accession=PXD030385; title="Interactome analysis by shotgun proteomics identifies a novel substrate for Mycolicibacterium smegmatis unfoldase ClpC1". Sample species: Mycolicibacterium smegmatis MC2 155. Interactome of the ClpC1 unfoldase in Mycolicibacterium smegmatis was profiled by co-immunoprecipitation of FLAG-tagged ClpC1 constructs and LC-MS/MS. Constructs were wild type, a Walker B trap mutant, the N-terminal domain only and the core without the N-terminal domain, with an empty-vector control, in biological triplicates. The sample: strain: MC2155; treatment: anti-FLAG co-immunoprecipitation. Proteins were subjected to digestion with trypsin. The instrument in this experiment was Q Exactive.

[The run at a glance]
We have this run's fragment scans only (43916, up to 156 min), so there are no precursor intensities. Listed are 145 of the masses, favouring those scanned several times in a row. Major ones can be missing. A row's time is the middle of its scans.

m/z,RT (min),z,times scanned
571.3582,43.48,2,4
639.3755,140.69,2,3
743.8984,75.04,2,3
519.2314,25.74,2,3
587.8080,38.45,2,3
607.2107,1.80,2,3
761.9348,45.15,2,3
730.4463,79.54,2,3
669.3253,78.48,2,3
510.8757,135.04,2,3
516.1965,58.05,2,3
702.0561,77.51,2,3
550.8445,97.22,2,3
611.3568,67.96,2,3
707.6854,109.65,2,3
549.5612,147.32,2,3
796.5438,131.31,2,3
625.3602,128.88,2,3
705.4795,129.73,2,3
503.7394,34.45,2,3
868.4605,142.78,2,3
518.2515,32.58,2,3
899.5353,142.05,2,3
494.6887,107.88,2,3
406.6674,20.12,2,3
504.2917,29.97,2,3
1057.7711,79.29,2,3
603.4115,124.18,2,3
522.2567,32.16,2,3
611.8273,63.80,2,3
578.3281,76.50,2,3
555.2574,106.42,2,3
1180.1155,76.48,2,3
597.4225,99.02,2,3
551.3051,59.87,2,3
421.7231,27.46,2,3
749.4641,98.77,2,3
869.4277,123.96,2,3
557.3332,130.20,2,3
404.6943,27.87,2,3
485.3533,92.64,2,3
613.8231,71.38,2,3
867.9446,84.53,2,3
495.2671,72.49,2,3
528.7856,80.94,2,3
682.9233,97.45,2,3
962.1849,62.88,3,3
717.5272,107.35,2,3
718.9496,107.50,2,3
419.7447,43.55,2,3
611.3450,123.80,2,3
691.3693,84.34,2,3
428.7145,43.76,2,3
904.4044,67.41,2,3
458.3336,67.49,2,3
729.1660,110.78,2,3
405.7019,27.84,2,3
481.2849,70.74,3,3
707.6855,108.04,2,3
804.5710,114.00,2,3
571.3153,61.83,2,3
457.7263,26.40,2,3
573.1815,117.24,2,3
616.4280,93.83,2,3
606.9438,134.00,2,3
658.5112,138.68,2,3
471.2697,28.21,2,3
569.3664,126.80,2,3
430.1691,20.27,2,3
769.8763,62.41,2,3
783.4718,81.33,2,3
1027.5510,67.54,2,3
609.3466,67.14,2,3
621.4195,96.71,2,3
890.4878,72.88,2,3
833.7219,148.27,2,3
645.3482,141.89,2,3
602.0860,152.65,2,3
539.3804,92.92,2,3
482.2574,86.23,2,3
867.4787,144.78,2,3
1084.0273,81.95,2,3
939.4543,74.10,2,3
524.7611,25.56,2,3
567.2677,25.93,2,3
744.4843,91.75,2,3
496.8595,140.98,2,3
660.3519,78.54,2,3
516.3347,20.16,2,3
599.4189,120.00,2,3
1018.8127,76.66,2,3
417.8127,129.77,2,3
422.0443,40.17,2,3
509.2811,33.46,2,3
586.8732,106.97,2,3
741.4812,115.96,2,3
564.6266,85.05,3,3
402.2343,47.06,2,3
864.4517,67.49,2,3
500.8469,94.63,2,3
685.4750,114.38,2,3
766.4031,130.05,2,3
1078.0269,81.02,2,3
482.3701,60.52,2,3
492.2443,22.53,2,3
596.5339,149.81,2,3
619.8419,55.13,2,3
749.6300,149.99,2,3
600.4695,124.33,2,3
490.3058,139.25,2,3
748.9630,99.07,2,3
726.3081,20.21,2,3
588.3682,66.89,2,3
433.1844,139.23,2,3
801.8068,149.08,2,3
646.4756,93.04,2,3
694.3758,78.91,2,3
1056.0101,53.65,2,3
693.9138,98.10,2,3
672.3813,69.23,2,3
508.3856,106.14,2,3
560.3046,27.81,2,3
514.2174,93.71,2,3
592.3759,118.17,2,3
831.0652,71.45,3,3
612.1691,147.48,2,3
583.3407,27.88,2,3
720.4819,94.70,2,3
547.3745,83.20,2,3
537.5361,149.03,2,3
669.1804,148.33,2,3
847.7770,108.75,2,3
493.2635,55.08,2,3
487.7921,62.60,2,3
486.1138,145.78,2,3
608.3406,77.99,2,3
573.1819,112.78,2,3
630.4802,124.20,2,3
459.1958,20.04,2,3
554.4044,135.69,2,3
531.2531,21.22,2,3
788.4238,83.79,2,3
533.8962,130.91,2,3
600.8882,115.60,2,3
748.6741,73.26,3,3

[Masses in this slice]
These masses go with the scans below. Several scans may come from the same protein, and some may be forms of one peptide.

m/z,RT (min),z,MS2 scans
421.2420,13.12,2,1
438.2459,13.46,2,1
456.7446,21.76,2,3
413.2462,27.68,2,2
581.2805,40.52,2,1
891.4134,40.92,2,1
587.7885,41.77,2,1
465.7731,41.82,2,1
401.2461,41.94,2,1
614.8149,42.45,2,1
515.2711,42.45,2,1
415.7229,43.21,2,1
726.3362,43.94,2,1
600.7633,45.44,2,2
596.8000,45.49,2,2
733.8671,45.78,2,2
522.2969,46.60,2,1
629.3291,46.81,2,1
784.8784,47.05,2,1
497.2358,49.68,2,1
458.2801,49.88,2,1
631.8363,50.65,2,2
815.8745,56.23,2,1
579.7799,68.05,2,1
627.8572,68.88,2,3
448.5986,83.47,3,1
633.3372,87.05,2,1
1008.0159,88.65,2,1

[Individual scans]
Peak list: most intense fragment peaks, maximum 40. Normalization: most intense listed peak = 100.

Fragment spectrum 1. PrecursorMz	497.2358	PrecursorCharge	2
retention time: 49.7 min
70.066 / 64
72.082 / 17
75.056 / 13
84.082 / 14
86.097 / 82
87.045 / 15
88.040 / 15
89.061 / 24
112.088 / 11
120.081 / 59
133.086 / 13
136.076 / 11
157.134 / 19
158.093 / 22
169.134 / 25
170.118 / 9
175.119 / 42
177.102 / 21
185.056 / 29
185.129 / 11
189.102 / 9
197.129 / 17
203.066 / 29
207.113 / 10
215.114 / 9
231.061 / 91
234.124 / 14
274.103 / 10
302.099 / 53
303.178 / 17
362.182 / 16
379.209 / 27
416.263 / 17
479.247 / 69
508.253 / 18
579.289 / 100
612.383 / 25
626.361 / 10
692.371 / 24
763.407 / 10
Candidate: DDAIAEFGR
Estimated confidence: 0.99
Fragment ions:
ion	m/z
imm(L/I)	86.097
a1	88.040
imm(R-NH3)	112.088
imm(F)	120.081
int AI-CO	157.134
y1-NH3	158.093
y1	175.119
int AI	185.129
a2	203.066
y2-NH3	215.114
b2	231.061
a3	274.103
b3	302.099
y3-NH3	362.182
y3	379.209
y4	508.253
y5	579.289
y6	692.371
y7	763.407

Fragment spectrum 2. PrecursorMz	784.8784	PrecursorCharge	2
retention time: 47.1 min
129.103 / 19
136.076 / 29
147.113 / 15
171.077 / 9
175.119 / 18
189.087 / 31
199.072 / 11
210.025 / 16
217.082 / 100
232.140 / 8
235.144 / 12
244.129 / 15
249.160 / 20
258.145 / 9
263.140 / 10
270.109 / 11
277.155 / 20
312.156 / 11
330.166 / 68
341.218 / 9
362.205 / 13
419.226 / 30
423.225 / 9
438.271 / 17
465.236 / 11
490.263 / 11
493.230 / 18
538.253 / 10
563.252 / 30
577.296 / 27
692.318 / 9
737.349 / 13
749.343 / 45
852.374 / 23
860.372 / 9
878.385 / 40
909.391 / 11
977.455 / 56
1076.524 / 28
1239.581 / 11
Candidate: SELYVVEGDSAGGSAK
Estimated confidence: 0.99
Fragment ions:
ion	m/z
y1-H2O	129.103
imm(Y)	136.076
y1	147.113
a2	189.087
b2-H2O	199.072
b2	217.082
int YV-CO	235.144
int LY-CO	249.160
int YV	263.140
int LY	277.155
b3-H2O	312.156
b3	330.166
y4	362.205
y5	419.226
a4	465.236
y6	490.263
b4	493.230
y7	577.296
y8	692.318
y9	749.343
y10-H2O	860.372
y10	878.385
y11	977.455
y12	1076.524
y13	1239.581

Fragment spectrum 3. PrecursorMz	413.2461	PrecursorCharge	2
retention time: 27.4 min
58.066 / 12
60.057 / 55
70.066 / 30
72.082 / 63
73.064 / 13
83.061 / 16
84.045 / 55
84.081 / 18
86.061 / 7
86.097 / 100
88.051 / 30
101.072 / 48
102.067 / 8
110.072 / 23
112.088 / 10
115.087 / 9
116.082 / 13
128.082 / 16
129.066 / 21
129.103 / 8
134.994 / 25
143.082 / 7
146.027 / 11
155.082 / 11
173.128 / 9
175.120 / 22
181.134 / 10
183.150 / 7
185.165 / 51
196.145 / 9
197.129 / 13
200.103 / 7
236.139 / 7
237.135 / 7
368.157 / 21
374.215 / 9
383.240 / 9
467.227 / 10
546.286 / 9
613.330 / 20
Candidate: LVTEHVK
Estimated confidence: 0.80
Fragment ions:
ion	m/z
imm(V)	72.082
imm(E-H2O)	84.045
imm(K-NH3)	84.081
imm(L/I)	86.097
imm(H)	110.072
y1-H2O	129.103
a2	185.165
int TEH	368.157
y3	383.240
int VTEH	467.227
y5	613.330

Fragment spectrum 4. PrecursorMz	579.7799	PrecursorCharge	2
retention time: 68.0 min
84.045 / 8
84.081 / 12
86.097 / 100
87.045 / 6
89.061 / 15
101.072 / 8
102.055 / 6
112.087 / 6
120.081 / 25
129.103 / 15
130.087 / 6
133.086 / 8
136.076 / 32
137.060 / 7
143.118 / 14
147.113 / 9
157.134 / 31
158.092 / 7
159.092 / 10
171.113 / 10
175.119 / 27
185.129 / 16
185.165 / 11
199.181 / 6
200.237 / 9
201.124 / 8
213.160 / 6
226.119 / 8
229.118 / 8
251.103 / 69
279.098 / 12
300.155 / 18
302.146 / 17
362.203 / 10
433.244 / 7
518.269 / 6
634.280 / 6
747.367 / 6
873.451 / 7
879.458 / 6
Candidate: DYADFLASQK via the M+1 peak
Estimated confidence: 0.65
Fragment ions:
ion	m/z
imm(Q-NH3)	84.045
imm(K-NH3)	84.081
imm(L/I)	86.097
imm(Q)	101.072
imm(F)	120.081
y1-H2O	129.103
y1-NH3	130.087
imm(Y)	136.076
y1	147.113
int LA-CO	157.134
int LA	185.129
a2	251.103
b2	279.098
y3	362.203
y4	433.244
y8	879.458

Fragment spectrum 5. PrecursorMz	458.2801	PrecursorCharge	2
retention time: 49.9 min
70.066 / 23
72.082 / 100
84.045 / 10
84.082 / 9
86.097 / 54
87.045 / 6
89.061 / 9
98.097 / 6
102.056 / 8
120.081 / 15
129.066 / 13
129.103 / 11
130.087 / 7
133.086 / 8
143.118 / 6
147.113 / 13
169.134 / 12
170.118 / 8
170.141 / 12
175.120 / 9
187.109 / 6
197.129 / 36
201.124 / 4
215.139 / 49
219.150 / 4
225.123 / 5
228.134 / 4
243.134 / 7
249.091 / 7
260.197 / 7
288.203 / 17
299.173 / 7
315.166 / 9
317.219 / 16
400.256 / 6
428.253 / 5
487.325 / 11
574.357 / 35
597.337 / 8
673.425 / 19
Candidate: EIVSGLGLK
Estimated confidence: 0.99
Fragment ions:
ion	m/z
imm(V)	72.082
imm(E-H2O)	84.045
imm(K-NH3)	84.082
imm(L/I)	86.097
a1	102.056
y1-H2O	129.103
y1-NH3	130.087
y1	147.113
int VS	187.109
a2	215.139
b2-H2O	225.123
int GLG	228.134
b2	243.134
y2	260.197
int SGLG	315.166
y3	317.219
y5	487.325
y6	574.357
y7	673.425

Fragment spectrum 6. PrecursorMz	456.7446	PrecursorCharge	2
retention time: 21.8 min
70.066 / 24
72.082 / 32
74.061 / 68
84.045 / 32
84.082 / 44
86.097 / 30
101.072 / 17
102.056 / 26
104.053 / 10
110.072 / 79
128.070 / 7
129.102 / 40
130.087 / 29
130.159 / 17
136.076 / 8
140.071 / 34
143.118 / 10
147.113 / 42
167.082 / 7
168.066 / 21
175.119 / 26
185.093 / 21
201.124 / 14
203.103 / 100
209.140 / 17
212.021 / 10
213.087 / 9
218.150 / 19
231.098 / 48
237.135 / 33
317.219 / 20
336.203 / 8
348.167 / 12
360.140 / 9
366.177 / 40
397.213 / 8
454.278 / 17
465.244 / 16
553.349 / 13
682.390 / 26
Candidate: TEEVHVAK
Estimated confidence: 0.99
Fragment ions:
ion	m/z
imm(V)	72.082
a1	74.061
imm(E-H2O)	84.045
imm(K-NH3)	84.082
imm(E)	102.056
imm(H)	110.072
y1-H2O	129.102
y1-NH3	130.087
y1	147.113
y2-NH3	201.124
a2	203.103
int VH-CO	209.140
b2-H2O	213.087
y2	218.150
b2	231.098
int VH	237.135
y3	317.219
int VHV	336.203
int EVH-H2O	348.167
b3	360.140
int EVH	366.177
y7-H2O++	397.213
y4	454.278
int EVHV	465.244
y5	553.349
y6	682.390

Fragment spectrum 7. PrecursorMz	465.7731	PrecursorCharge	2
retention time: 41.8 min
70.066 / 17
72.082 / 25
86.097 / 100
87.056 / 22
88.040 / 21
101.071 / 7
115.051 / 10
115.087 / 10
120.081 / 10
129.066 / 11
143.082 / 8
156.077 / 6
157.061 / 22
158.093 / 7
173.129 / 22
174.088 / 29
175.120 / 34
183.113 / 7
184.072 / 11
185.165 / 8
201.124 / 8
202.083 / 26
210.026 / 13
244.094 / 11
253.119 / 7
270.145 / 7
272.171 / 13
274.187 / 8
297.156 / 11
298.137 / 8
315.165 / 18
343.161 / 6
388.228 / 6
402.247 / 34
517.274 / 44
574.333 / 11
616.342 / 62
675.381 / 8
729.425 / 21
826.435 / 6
Candidate: AALTSVVNR
Estimated confidence: 0.99
Fragment ions:
ion	m/z
imm(V)	72.082
imm(L/I)	86.097
imm(N)	87.056
a2	115.087
b2	143.082
y1-NH3	158.093
y1	175.120
y3	388.228
y5	574.333
y6	675.381
Probable second peptide in the scan: NSLVDQVR, 2+, precursor 465.76. Ions: b2 202.083, y2 274.187, b3 315.165, y3 402.247, y4 517.274, y5 616.342, y6 729.425

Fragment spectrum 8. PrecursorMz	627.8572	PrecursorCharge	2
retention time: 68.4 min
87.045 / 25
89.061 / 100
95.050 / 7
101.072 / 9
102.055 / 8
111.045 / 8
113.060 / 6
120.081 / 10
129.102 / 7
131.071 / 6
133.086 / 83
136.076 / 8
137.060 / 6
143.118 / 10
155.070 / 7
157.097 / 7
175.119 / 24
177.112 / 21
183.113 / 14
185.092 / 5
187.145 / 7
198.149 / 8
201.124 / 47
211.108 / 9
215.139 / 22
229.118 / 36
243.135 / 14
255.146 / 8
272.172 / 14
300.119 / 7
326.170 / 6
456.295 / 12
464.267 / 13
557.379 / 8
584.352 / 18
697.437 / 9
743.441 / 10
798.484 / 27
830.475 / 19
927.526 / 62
Candidate: EVVPSDAGVIIR
Estimated confidence: 0.99
Fragment ions:
ion	m/z
a1	102.055
y1	175.119
a2	201.124
b2-H2O	211.108
b2	229.118
int PSD	300.119
y9++	464.267
y5	557.379
y7	743.441
y8	830.475
y9	927.526

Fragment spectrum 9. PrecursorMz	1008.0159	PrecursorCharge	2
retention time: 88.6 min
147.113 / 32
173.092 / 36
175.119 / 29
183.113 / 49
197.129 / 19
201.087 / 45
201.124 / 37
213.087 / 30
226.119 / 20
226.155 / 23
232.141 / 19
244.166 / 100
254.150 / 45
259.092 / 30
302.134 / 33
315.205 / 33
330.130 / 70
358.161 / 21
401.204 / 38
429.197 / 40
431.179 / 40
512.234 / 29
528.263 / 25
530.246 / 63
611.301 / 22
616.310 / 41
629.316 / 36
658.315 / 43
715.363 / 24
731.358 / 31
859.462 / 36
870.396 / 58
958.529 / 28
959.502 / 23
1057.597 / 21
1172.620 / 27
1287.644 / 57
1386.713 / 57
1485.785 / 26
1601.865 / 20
Candidate: VTAEEVVDDVVKDTAEAPK
Estimated confidence: 0.99
Fragment ions:
ion	m/z
y1	147.113
int TA	173.092
b2-H2O	183.113
int AE	201.087
b2	201.124
y2-H2O	226.155
y2	244.166
b3-H2O	254.150
int EE	259.092
int TAE	302.134
y3	315.205
int AEE	330.130
int EEV	358.161
b4	401.204
int AEEV	429.197
int TAEE	431.179
b5-H2O	512.234
b5	530.246
b6-H2O	611.301
b6	629.316
y7	731.358
y9	958.529
y10	1057.597
y11	1172.620
y12	1287.644
y13	1386.713
y14	1485.785

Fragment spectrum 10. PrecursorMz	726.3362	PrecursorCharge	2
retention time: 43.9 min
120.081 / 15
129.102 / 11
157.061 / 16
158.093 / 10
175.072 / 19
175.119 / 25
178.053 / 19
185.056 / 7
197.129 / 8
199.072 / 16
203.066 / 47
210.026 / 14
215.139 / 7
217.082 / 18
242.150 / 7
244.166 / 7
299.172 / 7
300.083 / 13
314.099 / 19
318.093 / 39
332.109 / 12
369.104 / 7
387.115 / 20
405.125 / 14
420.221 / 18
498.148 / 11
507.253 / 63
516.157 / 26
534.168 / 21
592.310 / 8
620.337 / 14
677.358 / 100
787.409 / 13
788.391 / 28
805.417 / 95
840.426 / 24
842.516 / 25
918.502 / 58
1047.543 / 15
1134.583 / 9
Candidate: SDDSEIQGISGSTR
Estimated confidence: 0.99
Fragment ions:
ion	m/z
y1-NH3	158.093
a2	175.072
y1	175.119
b2-H2O	185.056
int SE-H2O	199.072
b2	203.066
int SE	217.082
int IQ	242.150
int IQG	299.172
b3-H2O	300.083
int DSE-H2O	314.099
b3	318.093
int DSE	332.109
b4-H2O	387.115
b4	405.125
y4	420.221
y5	507.253
b5-H2O	516.157
b5	534.168
y6	620.337
y7	677.358
y8-H2O	787.409
y8-NH3	788.391
y8	805.417
y9	918.502
y10	1047.543
y11	1134.583

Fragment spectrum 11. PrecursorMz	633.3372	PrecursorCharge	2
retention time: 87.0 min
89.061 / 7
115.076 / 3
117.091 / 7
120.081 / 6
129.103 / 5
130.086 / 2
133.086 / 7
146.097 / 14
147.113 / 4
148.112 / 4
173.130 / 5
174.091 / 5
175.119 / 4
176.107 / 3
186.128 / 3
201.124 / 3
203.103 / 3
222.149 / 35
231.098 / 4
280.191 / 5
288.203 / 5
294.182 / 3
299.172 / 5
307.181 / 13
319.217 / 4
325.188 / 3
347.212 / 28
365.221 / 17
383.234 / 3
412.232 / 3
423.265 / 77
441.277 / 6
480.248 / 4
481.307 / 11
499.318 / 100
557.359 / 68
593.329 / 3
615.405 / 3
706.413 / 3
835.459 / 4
Candidate: LSTEELLDAFK
Estimated confidence: 0.90
Fragment ions:
ion	m/z
imm(F)	120.081
y1-H2O	129.103
y1-NH3	130.086
y1	147.113
a2	173.130
b2	201.124
y2	294.182
y3	365.221
y4	480.248
y5	593.329
y6	706.413
y7	835.459

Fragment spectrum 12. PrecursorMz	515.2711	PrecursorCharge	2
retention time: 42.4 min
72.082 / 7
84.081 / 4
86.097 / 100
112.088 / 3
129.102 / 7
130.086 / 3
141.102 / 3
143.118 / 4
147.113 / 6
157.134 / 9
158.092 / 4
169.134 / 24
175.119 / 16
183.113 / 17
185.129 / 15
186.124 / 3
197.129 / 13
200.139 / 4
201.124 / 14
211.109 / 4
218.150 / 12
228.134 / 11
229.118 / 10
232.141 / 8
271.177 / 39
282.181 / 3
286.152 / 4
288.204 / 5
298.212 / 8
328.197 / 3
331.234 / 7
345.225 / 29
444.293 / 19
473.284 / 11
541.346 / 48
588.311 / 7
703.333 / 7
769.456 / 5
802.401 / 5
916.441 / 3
Candidate: INVDDGIQR
Estimated confidence: 0.99
Fragment ions:
ion	m/z
imm(V)	72.082
imm(L/I)	86.097
imm(R-NH3)	112.088
y1-NH3	158.092
y1	175.119
a2	200.139
b2-NH3	211.109
b2	228.134
y2-NH3	286.152
y4	473.284
y5	588.311
y6	703.333
y7	802.401
y8	916.441

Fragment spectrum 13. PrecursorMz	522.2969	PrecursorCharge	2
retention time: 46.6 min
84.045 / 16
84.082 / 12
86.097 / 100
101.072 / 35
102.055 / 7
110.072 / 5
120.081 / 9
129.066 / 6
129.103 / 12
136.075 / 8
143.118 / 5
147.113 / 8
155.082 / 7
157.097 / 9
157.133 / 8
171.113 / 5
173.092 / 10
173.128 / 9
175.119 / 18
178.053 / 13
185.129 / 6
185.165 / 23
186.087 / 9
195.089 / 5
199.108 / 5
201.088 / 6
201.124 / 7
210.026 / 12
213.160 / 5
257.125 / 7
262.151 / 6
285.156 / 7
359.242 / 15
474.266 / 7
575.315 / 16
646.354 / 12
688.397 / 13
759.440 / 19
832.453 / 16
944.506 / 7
Candidate: VGQALTDAIR
Estimated confidence: 0.99
Fragment ions:
ion	m/z
imm(Q-NH3)	84.045
imm(L/I)	86.097
imm(Q)	101.072
a2	129.103
b2	157.097
int AL-CO	157.133
y1	175.119
int AL	185.129
int GQ	186.087
int GQA	257.125
b3	285.156
y3	359.242
y4	474.266
y5	575.315
y6	688.397
y7	759.440
y9	944.506

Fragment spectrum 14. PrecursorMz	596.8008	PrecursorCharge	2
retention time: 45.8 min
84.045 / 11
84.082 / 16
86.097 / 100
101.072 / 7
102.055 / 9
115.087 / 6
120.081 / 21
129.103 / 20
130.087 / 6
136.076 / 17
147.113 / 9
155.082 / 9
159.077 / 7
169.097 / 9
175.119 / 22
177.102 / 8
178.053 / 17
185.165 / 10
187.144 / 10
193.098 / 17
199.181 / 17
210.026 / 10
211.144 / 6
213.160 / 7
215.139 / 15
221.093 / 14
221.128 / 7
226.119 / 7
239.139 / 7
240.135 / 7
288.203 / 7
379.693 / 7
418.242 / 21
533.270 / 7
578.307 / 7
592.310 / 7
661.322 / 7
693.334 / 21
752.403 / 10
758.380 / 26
Candidate: GYLTPGAN[Deamidated]GVSR
Estimated confidence: 0.99
Fragment ions:
ion	m/z
imm(L/I)	86.097
imm(Y)	136.076
int PG	155.082
y1	175.119
int LT-CO	187.144
a2	193.098
int LT	215.139
b2	221.093
int PGA	226.119
y8++	379.693
y4	418.242
y5	533.270
y7	661.322
y8	758.380

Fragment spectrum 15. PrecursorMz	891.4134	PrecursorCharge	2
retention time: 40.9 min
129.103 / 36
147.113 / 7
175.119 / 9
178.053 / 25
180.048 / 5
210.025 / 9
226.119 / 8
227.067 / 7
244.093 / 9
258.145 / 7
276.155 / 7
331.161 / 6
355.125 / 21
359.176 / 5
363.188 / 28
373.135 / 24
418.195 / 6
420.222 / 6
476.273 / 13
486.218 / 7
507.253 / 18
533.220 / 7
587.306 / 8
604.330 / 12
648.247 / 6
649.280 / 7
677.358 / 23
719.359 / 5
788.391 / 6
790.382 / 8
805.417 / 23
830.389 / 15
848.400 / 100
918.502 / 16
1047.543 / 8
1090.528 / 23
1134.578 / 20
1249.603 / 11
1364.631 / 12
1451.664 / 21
Relative to scan 10, this peptide measures about 330.15 Da heavier. The peaks in common include scan 10's y1, y4, y5, y7, y8, y9, y10 and y11. Moved by the same mass: scan 10's b2 to 533.220 (b5 here), b3 to 648.247 (b6 here).
Candidate: SDKSDDSEIQGISGSTR
Estimated confidence: 0.99
Fragment ions:
ion	m/z
y1	175.119
int GIS	258.145
b3	331.161
b4	418.195
y4	420.222
y5	507.253
b5	533.220
b6	648.247
y7	677.358
y8-NH3	788.391
y15++	790.382
y8	805.417
y9	918.502
y10	1047.543
y11	1134.578
y12	1249.603
y13	1364.631
y14	1451.664

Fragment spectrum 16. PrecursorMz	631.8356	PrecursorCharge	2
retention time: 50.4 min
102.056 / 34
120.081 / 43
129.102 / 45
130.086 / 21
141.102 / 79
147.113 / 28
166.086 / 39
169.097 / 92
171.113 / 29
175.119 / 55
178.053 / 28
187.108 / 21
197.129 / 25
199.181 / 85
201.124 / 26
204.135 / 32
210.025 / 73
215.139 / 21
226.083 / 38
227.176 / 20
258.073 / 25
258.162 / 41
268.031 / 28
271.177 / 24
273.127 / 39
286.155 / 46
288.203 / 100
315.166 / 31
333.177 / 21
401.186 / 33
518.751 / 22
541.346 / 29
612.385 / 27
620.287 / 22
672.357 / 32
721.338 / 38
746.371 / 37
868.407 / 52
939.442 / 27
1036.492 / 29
Candidate: IIPAFTATDEGK
Estimated confidence: 0.99
Fragment ions:
ion	m/z
imm(E)	102.056
imm(F)	120.081
y1-H2O	129.102
y1-NH3	130.086
y1	147.113
y2-NH3	187.108
a2	199.181
y2	204.135
b2	227.176
y3-H2O	315.166
y3	333.177
y10++	518.751
y6	620.287
y7	721.338
y8	868.407
y9	939.442
y10	1036.492

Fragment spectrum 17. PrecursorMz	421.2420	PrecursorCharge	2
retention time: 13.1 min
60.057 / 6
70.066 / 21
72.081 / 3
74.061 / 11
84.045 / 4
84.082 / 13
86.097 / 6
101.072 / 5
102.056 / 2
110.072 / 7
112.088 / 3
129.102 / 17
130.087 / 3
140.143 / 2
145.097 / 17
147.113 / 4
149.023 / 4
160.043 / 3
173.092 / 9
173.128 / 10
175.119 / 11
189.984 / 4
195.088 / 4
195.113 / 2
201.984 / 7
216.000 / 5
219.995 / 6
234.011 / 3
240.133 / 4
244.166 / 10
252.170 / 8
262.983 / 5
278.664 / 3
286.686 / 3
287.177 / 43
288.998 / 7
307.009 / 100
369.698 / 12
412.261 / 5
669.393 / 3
Candidate: TAEKPAPK
Estimated confidence: 0.99
Fragment ions:
ion	m/z
imm(P)	70.066
a1	74.061
imm(E-H2O)	84.045
imm(K-NH3)	84.082
imm(E)	102.056
y1-H2O	129.102
y1-NH3	130.087
a2	145.097
y1	147.113
b2	173.092
y2	244.166
y6	669.393

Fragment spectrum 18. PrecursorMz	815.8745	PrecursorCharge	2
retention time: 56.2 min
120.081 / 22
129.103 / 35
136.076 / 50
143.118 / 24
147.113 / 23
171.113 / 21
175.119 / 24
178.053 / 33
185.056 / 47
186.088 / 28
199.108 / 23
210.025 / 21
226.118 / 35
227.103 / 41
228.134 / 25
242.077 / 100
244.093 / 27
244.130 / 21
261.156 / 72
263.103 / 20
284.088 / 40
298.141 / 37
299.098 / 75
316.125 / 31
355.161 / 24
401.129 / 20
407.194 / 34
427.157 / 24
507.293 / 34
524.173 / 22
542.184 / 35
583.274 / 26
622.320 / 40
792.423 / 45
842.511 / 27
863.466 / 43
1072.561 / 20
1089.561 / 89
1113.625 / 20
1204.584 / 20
Candidate: SN[Ammonia-loss]GGQDPEAGIDFVNK
Estimated confidence: 0.70
Fragment ions:
ion	m/z
imm(F)	120.081
y1-H2O	129.103
int GI-CO	143.118
y1	147.113
int GI	171.113
b2	185.056
int GQ	186.088
int PE-CO	199.108
int PE	227.103
b3	242.077
int QD	244.093
y2-NH3	244.130
y2	261.156
int DF	263.103
int PEA	298.141
b4	299.098
int PEAG	355.161
b5	427.157
y4	507.293
b6-H2O	524.173
b6	542.184
int PEAGID	583.274
y5	622.320
y7	792.423
y8	863.466
y10	1089.561
y11	1204.584

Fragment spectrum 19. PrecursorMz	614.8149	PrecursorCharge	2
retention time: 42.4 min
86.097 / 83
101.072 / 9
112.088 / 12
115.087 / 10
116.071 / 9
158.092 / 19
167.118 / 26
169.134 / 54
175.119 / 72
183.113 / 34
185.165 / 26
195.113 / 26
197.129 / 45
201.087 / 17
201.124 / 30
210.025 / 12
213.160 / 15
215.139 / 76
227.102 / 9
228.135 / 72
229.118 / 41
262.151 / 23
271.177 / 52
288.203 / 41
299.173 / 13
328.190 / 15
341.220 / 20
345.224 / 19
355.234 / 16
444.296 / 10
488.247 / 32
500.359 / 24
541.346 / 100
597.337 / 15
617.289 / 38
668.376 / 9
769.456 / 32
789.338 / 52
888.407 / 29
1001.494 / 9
Candidate: GAVLVGDEPESR
Estimated confidence: 0.99
Fragment ions:
ion	m/z
imm(L/I)	86.097
a2	101.072
imm(R-NH3)	112.088
y1-NH3	158.092
y1	175.119
b3	228.135
y2	262.151
b4	341.220
y4	488.247
y5	617.289
y7	789.338
y8	888.407
y9	1001.494

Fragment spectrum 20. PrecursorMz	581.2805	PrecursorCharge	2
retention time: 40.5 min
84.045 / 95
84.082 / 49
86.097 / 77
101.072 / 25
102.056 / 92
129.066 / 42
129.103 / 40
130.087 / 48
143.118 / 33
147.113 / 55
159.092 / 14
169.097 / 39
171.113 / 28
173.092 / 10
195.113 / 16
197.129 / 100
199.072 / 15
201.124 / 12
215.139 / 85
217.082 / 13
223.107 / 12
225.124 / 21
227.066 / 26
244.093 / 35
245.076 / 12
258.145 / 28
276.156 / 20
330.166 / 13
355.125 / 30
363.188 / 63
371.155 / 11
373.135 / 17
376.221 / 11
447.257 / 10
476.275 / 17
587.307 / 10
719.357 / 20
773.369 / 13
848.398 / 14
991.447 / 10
Candidate: VAEDWNAGATK
Estimated confidence: 0.90
Fragment ions:
ion	m/z
imm(E-H2O)	84.045
imm(K-NH3)	84.082
imm(E)	102.056
y1-H2O	129.103
y1-NH3	130.087
a2	143.118
y1	147.113
imm(W)	159.092
b2	171.113
y4	376.221
y5	447.257
y9	991.447

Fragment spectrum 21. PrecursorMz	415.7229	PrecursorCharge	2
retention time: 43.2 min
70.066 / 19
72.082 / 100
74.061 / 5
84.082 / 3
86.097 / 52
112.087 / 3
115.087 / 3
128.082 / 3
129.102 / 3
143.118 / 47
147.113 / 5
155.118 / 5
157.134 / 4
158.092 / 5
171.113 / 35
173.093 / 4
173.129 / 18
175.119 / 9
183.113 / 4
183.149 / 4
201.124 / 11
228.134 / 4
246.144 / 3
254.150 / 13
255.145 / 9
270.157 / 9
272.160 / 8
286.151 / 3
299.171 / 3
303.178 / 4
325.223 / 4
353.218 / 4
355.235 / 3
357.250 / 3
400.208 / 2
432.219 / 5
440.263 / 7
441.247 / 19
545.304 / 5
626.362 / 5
Candidate: DGLLEAGR
Estimated confidence: 0.98
Fragment ions:
ion	m/z
imm(L/I)	86.097
imm(R-NH3)	112.087
y1-NH3	158.092
y1	175.119
y3-NH3	286.151
y3	303.178
y4	432.219
y5	545.304

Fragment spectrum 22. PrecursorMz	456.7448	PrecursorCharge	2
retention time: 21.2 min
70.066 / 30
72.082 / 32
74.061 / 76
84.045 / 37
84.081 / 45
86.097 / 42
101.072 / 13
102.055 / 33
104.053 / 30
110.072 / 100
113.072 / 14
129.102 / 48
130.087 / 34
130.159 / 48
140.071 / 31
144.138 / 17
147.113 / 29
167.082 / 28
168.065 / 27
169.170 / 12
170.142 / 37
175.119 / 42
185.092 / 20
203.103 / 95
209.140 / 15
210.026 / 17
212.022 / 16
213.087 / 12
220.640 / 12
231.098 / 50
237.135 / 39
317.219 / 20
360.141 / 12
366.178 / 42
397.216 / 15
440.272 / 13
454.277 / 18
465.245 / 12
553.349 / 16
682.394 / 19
Same precursor as scan 6. The peaks in common include that scan's b2, b3, y1, y3, y4, y5 and y6.
Candidate: TEEVHVAK
Estimated confidence: 0.99
Fragment ions:
ion	m/z
imm(V)	72.082
a1	74.061
imm(E-H2O)	84.045
imm(K-NH3)	84.081
imm(E)	102.055
imm(H)	110.072
y1-H2O	129.102
y1-NH3	130.087
y1	147.113
a2	203.103
int VH-CO	209.140
b2-H2O	213.087
b2	231.098
int VH	237.135
y3	317.219
b3	360.141
int EVH	366.178
y7-H2O++	397.216
y4	454.277
int EVHV	465.245
y5	553.349
y6	682.394

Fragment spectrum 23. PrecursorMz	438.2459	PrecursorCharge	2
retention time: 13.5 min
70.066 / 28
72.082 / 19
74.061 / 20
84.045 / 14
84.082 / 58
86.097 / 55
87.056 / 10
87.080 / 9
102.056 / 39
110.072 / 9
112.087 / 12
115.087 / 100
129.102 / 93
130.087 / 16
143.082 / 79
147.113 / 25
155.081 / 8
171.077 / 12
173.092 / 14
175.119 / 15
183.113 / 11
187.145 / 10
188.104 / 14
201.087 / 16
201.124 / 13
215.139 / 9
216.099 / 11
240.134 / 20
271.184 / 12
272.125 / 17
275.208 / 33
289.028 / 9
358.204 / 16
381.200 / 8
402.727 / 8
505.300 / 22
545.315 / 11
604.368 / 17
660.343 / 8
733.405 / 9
Candidate: AAEVTEKK
Estimated confidence: 0.99
Fragment ions:
ion	m/z
imm(V)	72.082
imm(T)	74.061
imm(E-H2O)	84.045
imm(K-NH3)	84.082
imm(E)	102.056
a2	115.087
y1-H2O	129.102
y1-NH3	130.087
b2	143.082
y1	147.113
b3	272.125
y2	275.208
y6-H2O++	358.204
y7++	402.727
y4	505.300
y5	604.368
y6	733.405

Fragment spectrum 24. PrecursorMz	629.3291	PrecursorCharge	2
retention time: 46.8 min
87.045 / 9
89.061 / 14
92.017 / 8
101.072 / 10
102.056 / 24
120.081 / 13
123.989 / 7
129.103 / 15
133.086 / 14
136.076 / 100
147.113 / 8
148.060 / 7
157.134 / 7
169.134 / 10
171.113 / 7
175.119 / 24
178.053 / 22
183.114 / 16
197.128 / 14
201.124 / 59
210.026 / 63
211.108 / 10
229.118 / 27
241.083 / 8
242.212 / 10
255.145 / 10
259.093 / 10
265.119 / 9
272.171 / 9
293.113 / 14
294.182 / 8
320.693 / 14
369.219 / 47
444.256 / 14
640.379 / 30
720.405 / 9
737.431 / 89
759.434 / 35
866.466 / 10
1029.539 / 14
Candidate: EVYEPPVTAPR
Estimated confidence: 0.99
Fragment ions:
ion	m/z
a1	102.056
imm(Y)	136.076
int PV-CO	169.134
y1	175.119
int PV	197.128
a2	201.124
b2-H2O	211.108
b2	229.118
y2-NH3	255.145
int YE-CO	265.119
y2	272.171
int YE	293.113
int PPV	294.182
y6++	320.693
y7++	369.219
y4	444.256
y6	640.379
y7-NH3	720.405
y7	737.431
y8	866.466
y9	1029.539

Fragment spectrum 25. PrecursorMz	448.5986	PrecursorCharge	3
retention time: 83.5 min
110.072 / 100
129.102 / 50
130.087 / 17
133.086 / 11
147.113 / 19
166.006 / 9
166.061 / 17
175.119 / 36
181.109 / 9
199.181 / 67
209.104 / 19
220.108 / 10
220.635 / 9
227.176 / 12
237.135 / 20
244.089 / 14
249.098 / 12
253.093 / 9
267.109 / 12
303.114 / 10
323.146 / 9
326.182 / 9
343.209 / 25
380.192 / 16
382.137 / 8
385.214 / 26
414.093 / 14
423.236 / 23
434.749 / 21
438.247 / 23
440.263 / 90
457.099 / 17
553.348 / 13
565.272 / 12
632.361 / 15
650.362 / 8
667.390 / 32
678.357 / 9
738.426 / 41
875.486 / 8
Candidate: LILEHANIPPAR
Estimated confidence: 0.99
Fragment ions:
ion	m/z
imm(H)	110.072
y1	175.119
int HA-CO	181.109
a2	199.181
int HA	209.104
y4++	220.635
b2	227.176
int EH-H2O	249.098
int EH	267.109
int HAN	323.146
y3-NH3	326.182
y3	343.209
int LEH	380.192
y4-NH3	423.236
y8++	438.247
y4	440.263
y5	553.348
y6-NH3	650.362
y6	667.390
y7	738.426
y8	875.486

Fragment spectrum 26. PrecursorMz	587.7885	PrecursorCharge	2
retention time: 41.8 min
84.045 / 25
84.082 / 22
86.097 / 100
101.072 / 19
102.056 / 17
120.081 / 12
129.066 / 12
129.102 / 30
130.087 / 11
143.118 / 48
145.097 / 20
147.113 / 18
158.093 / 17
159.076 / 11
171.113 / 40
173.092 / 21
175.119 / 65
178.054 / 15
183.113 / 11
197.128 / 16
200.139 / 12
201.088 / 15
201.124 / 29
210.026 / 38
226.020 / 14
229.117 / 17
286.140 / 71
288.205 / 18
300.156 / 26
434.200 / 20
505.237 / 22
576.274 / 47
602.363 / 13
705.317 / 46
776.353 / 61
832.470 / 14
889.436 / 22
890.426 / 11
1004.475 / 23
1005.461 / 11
Candidate: VADLAEAAGSDR
Estimated confidence: 0.99
Fragment ions:
ion	m/z
imm(E-H2O)	84.045
imm(L/I)	86.097
int AG-CO	101.072
imm(E)	102.056
int AG	129.066
a2	143.118
y1-NH3	158.093
b2	171.113
int AE-CO	173.092
y1	175.119
int AE	201.088
int DL-CO	201.124
int DL	229.117
b3	286.140
int ADL	300.156
y4	434.200
y5	505.237
y6	576.274
y7	705.317
y8	776.353
y9	889.436

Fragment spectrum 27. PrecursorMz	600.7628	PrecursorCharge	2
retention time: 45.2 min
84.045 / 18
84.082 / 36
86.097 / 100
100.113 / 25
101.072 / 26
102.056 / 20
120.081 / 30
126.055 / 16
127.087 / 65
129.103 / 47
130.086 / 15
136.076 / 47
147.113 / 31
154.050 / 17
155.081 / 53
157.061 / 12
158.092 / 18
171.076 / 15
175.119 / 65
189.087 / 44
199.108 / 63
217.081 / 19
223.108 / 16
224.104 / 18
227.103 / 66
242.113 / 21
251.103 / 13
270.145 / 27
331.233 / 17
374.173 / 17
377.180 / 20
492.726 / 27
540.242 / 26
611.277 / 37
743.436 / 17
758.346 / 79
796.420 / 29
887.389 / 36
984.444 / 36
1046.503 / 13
Candidate: SEPEFAYSDR
Estimated confidence: 0.99
Fragment ions:
ion	m/z
imm(E-H2O)	84.045
imm(E)	102.056
imm(F)	120.081
imm(Y)	136.076
y1-NH3	158.092
y1	175.119
a2	189.087
b2	217.081
int PEF	374.173
y3	377.180
y8++	492.726
y4	540.242
y5	611.277
y6	758.346
y7	887.389
y8	984.444

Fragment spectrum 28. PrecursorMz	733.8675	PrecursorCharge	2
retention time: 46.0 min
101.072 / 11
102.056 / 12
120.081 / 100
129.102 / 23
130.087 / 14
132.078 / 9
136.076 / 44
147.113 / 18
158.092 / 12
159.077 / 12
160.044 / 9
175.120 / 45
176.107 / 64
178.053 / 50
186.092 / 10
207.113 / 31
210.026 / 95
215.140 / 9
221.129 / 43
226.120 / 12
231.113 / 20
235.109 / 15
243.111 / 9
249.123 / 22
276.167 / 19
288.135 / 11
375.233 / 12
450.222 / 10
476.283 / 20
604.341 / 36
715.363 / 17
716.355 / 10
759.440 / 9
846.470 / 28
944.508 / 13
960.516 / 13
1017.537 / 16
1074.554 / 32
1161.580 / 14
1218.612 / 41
Candidate: FTGSGGNLEQTVTR
Estimated confidence: 0.99
Fragment ions:
ion	m/z
imm(Q)	101.072
imm(E)	102.056
imm(F)	120.081
y1-NH3	158.092
int TG	159.077
y1	175.120
a2	221.129
b2-H2O	231.113
b2	249.123
y2	276.167
b3-H2O	288.135
y3	375.233
y4	476.283
y5	604.341
y6-NH3	716.355
y7	846.470
y8	960.516
y9	1017.537
y10	1074.554
y11	1161.580
y12	1218.612

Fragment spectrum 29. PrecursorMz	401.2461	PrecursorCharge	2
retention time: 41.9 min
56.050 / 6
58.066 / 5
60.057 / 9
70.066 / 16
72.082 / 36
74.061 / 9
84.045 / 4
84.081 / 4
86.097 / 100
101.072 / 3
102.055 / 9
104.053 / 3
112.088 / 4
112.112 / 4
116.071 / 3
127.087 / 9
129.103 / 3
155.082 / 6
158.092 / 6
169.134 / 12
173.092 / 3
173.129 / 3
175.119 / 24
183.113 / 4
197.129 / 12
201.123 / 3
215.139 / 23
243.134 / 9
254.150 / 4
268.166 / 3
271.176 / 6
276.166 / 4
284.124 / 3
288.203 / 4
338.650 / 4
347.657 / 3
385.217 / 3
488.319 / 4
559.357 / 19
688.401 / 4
Candidate: LEATVLR
Estimated confidence: 0.99
Fragment ions:
ion	m/z
imm(V)	72.082
imm(T)	74.061
imm(E-H2O)	84.045
imm(L/I)	86.097
imm(E)	102.055
imm(R-NH3)	112.088
int AT-H2O	155.082
y1-NH3	158.092
int AT	173.092
int TV-CO	173.129
y1	175.119
int TV-H2O	183.113
int TV	201.123
a2	215.139
b2	243.134
y2-NH3	271.176
y2	288.203
y4	488.319
y5	559.357
y6	688.401

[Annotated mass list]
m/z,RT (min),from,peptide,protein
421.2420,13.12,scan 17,TAEKPAPK,assimilatory sulfite reductase (ferredoxin) (I7FQ98)
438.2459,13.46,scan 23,AAEVTEKK,rne
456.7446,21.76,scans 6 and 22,TEEVHVAK,rne
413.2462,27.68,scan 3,LVTEHVK (uncertain),"Sulfate-binding protein (A0R0W7), if the peptide is right"
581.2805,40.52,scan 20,VAEDWNAGATK,Sulfate-binding protein (A0R0W7)
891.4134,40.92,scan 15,SDKSDDSEIQGISGSTR,rne
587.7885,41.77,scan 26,VADLAEAAGSDR,assimilatory sulfite reductase (ferredoxin) (I7FQ98)
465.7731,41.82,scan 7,AALTSVVNR,gyrB
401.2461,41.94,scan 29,LEATVLR,gyrB
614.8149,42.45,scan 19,GAVLVGDEPESR,rne
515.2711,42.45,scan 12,INVDDGIQR,gyrB
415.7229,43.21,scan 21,DGLLEAGR,gyrB
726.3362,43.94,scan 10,SDDSEIQGISGSTR,rne
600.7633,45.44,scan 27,SEPEFAYSDR,gyrB
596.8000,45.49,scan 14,GYLTPGAN[Deamidated]GVSR,Sugar ABC transporter substrate-binding protein (I7FDJ1)
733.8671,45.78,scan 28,FTGSGGNLEQTVTR,rne
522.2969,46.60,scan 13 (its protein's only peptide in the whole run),VGQALTDAIR,cut4 (rests on one peptide)
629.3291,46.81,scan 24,EVYEPPVTAPR,rne
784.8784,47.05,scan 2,SELYVVEGDSAGGSAK,gyrB
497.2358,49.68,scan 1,DDAIAEFGR,Sugar ABC transporter substrate-binding protein (I7FDJ1)
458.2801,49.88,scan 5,EIVSGLGLK,rplL
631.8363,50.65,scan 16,IIPAFTATDEGK,Sulfate-binding protein (A0R0W7)
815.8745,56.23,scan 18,SN[Ammonia-loss]GGQDPEAGIDFVNK (uncertain),"Sulfate-binding protein (A0R0W7), if the peptide is right"
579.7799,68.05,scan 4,DYADFLASQK via the M+1 peak (uncertain),"Sugar ABC transporter substrate-binding protein (I7FDJ1), if the peptide is right"
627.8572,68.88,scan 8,EVVPSDAGVIIR,rne
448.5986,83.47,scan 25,LILEHANIPPAR,rne
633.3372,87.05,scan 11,LSTEELLDAFK,rplL
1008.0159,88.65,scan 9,VTAEEVVDDVVKDTAEAPK,gyrB

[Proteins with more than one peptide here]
- Scans 1 and 14: 2 peptides of Sugar ABC transporter substrate-binding protein (MSMEI_0492, I7FDJ1). These scans cover residues 295-315 of its 475 residues. Scan 4 may belong here too.
- Scans 2, 7, 9, 12, 21, 27 and 29: 7 peptides of DNA gyrase subunit B (gyrB, A0QNE0). These scans cover residues 135-141, 213-231, 322-330, 453-468, 576-585, 588-595 and 601-609 of its 675 residues.
- Scans 5 and 11: 2 peptides of Large ribosomal subunit protein bL12 (rplL, I7G5C1). These scans cover residues 4-14 and 83-91 of its 130 residues.
- Scans 6, 8, 10, 15, 19, 22, 23, 24, 25 and 28: 9 peptides of Ribonuclease E (rne, A0R152). These scans cover residues 148-171, 330-346, 541-552, 581-588, 700-713, 846-853 and 1009-1019 of its 1037 residues.
- Scans 16 and 20: 2 peptides of Sulfate-binding protein (MSMEG_4533, A0R0W7). These scans cover residues 66-77 and 121-131 of its 349 residues. Scans 3 and 18 may belong here too.
- Scans 17 and 26: 2 peptides of assimilatory sulfite reductase (ferredoxin) (MSMEI_4414, I7FQ98). These scans cover residues 10-17 and 376-387 of its 569 residues.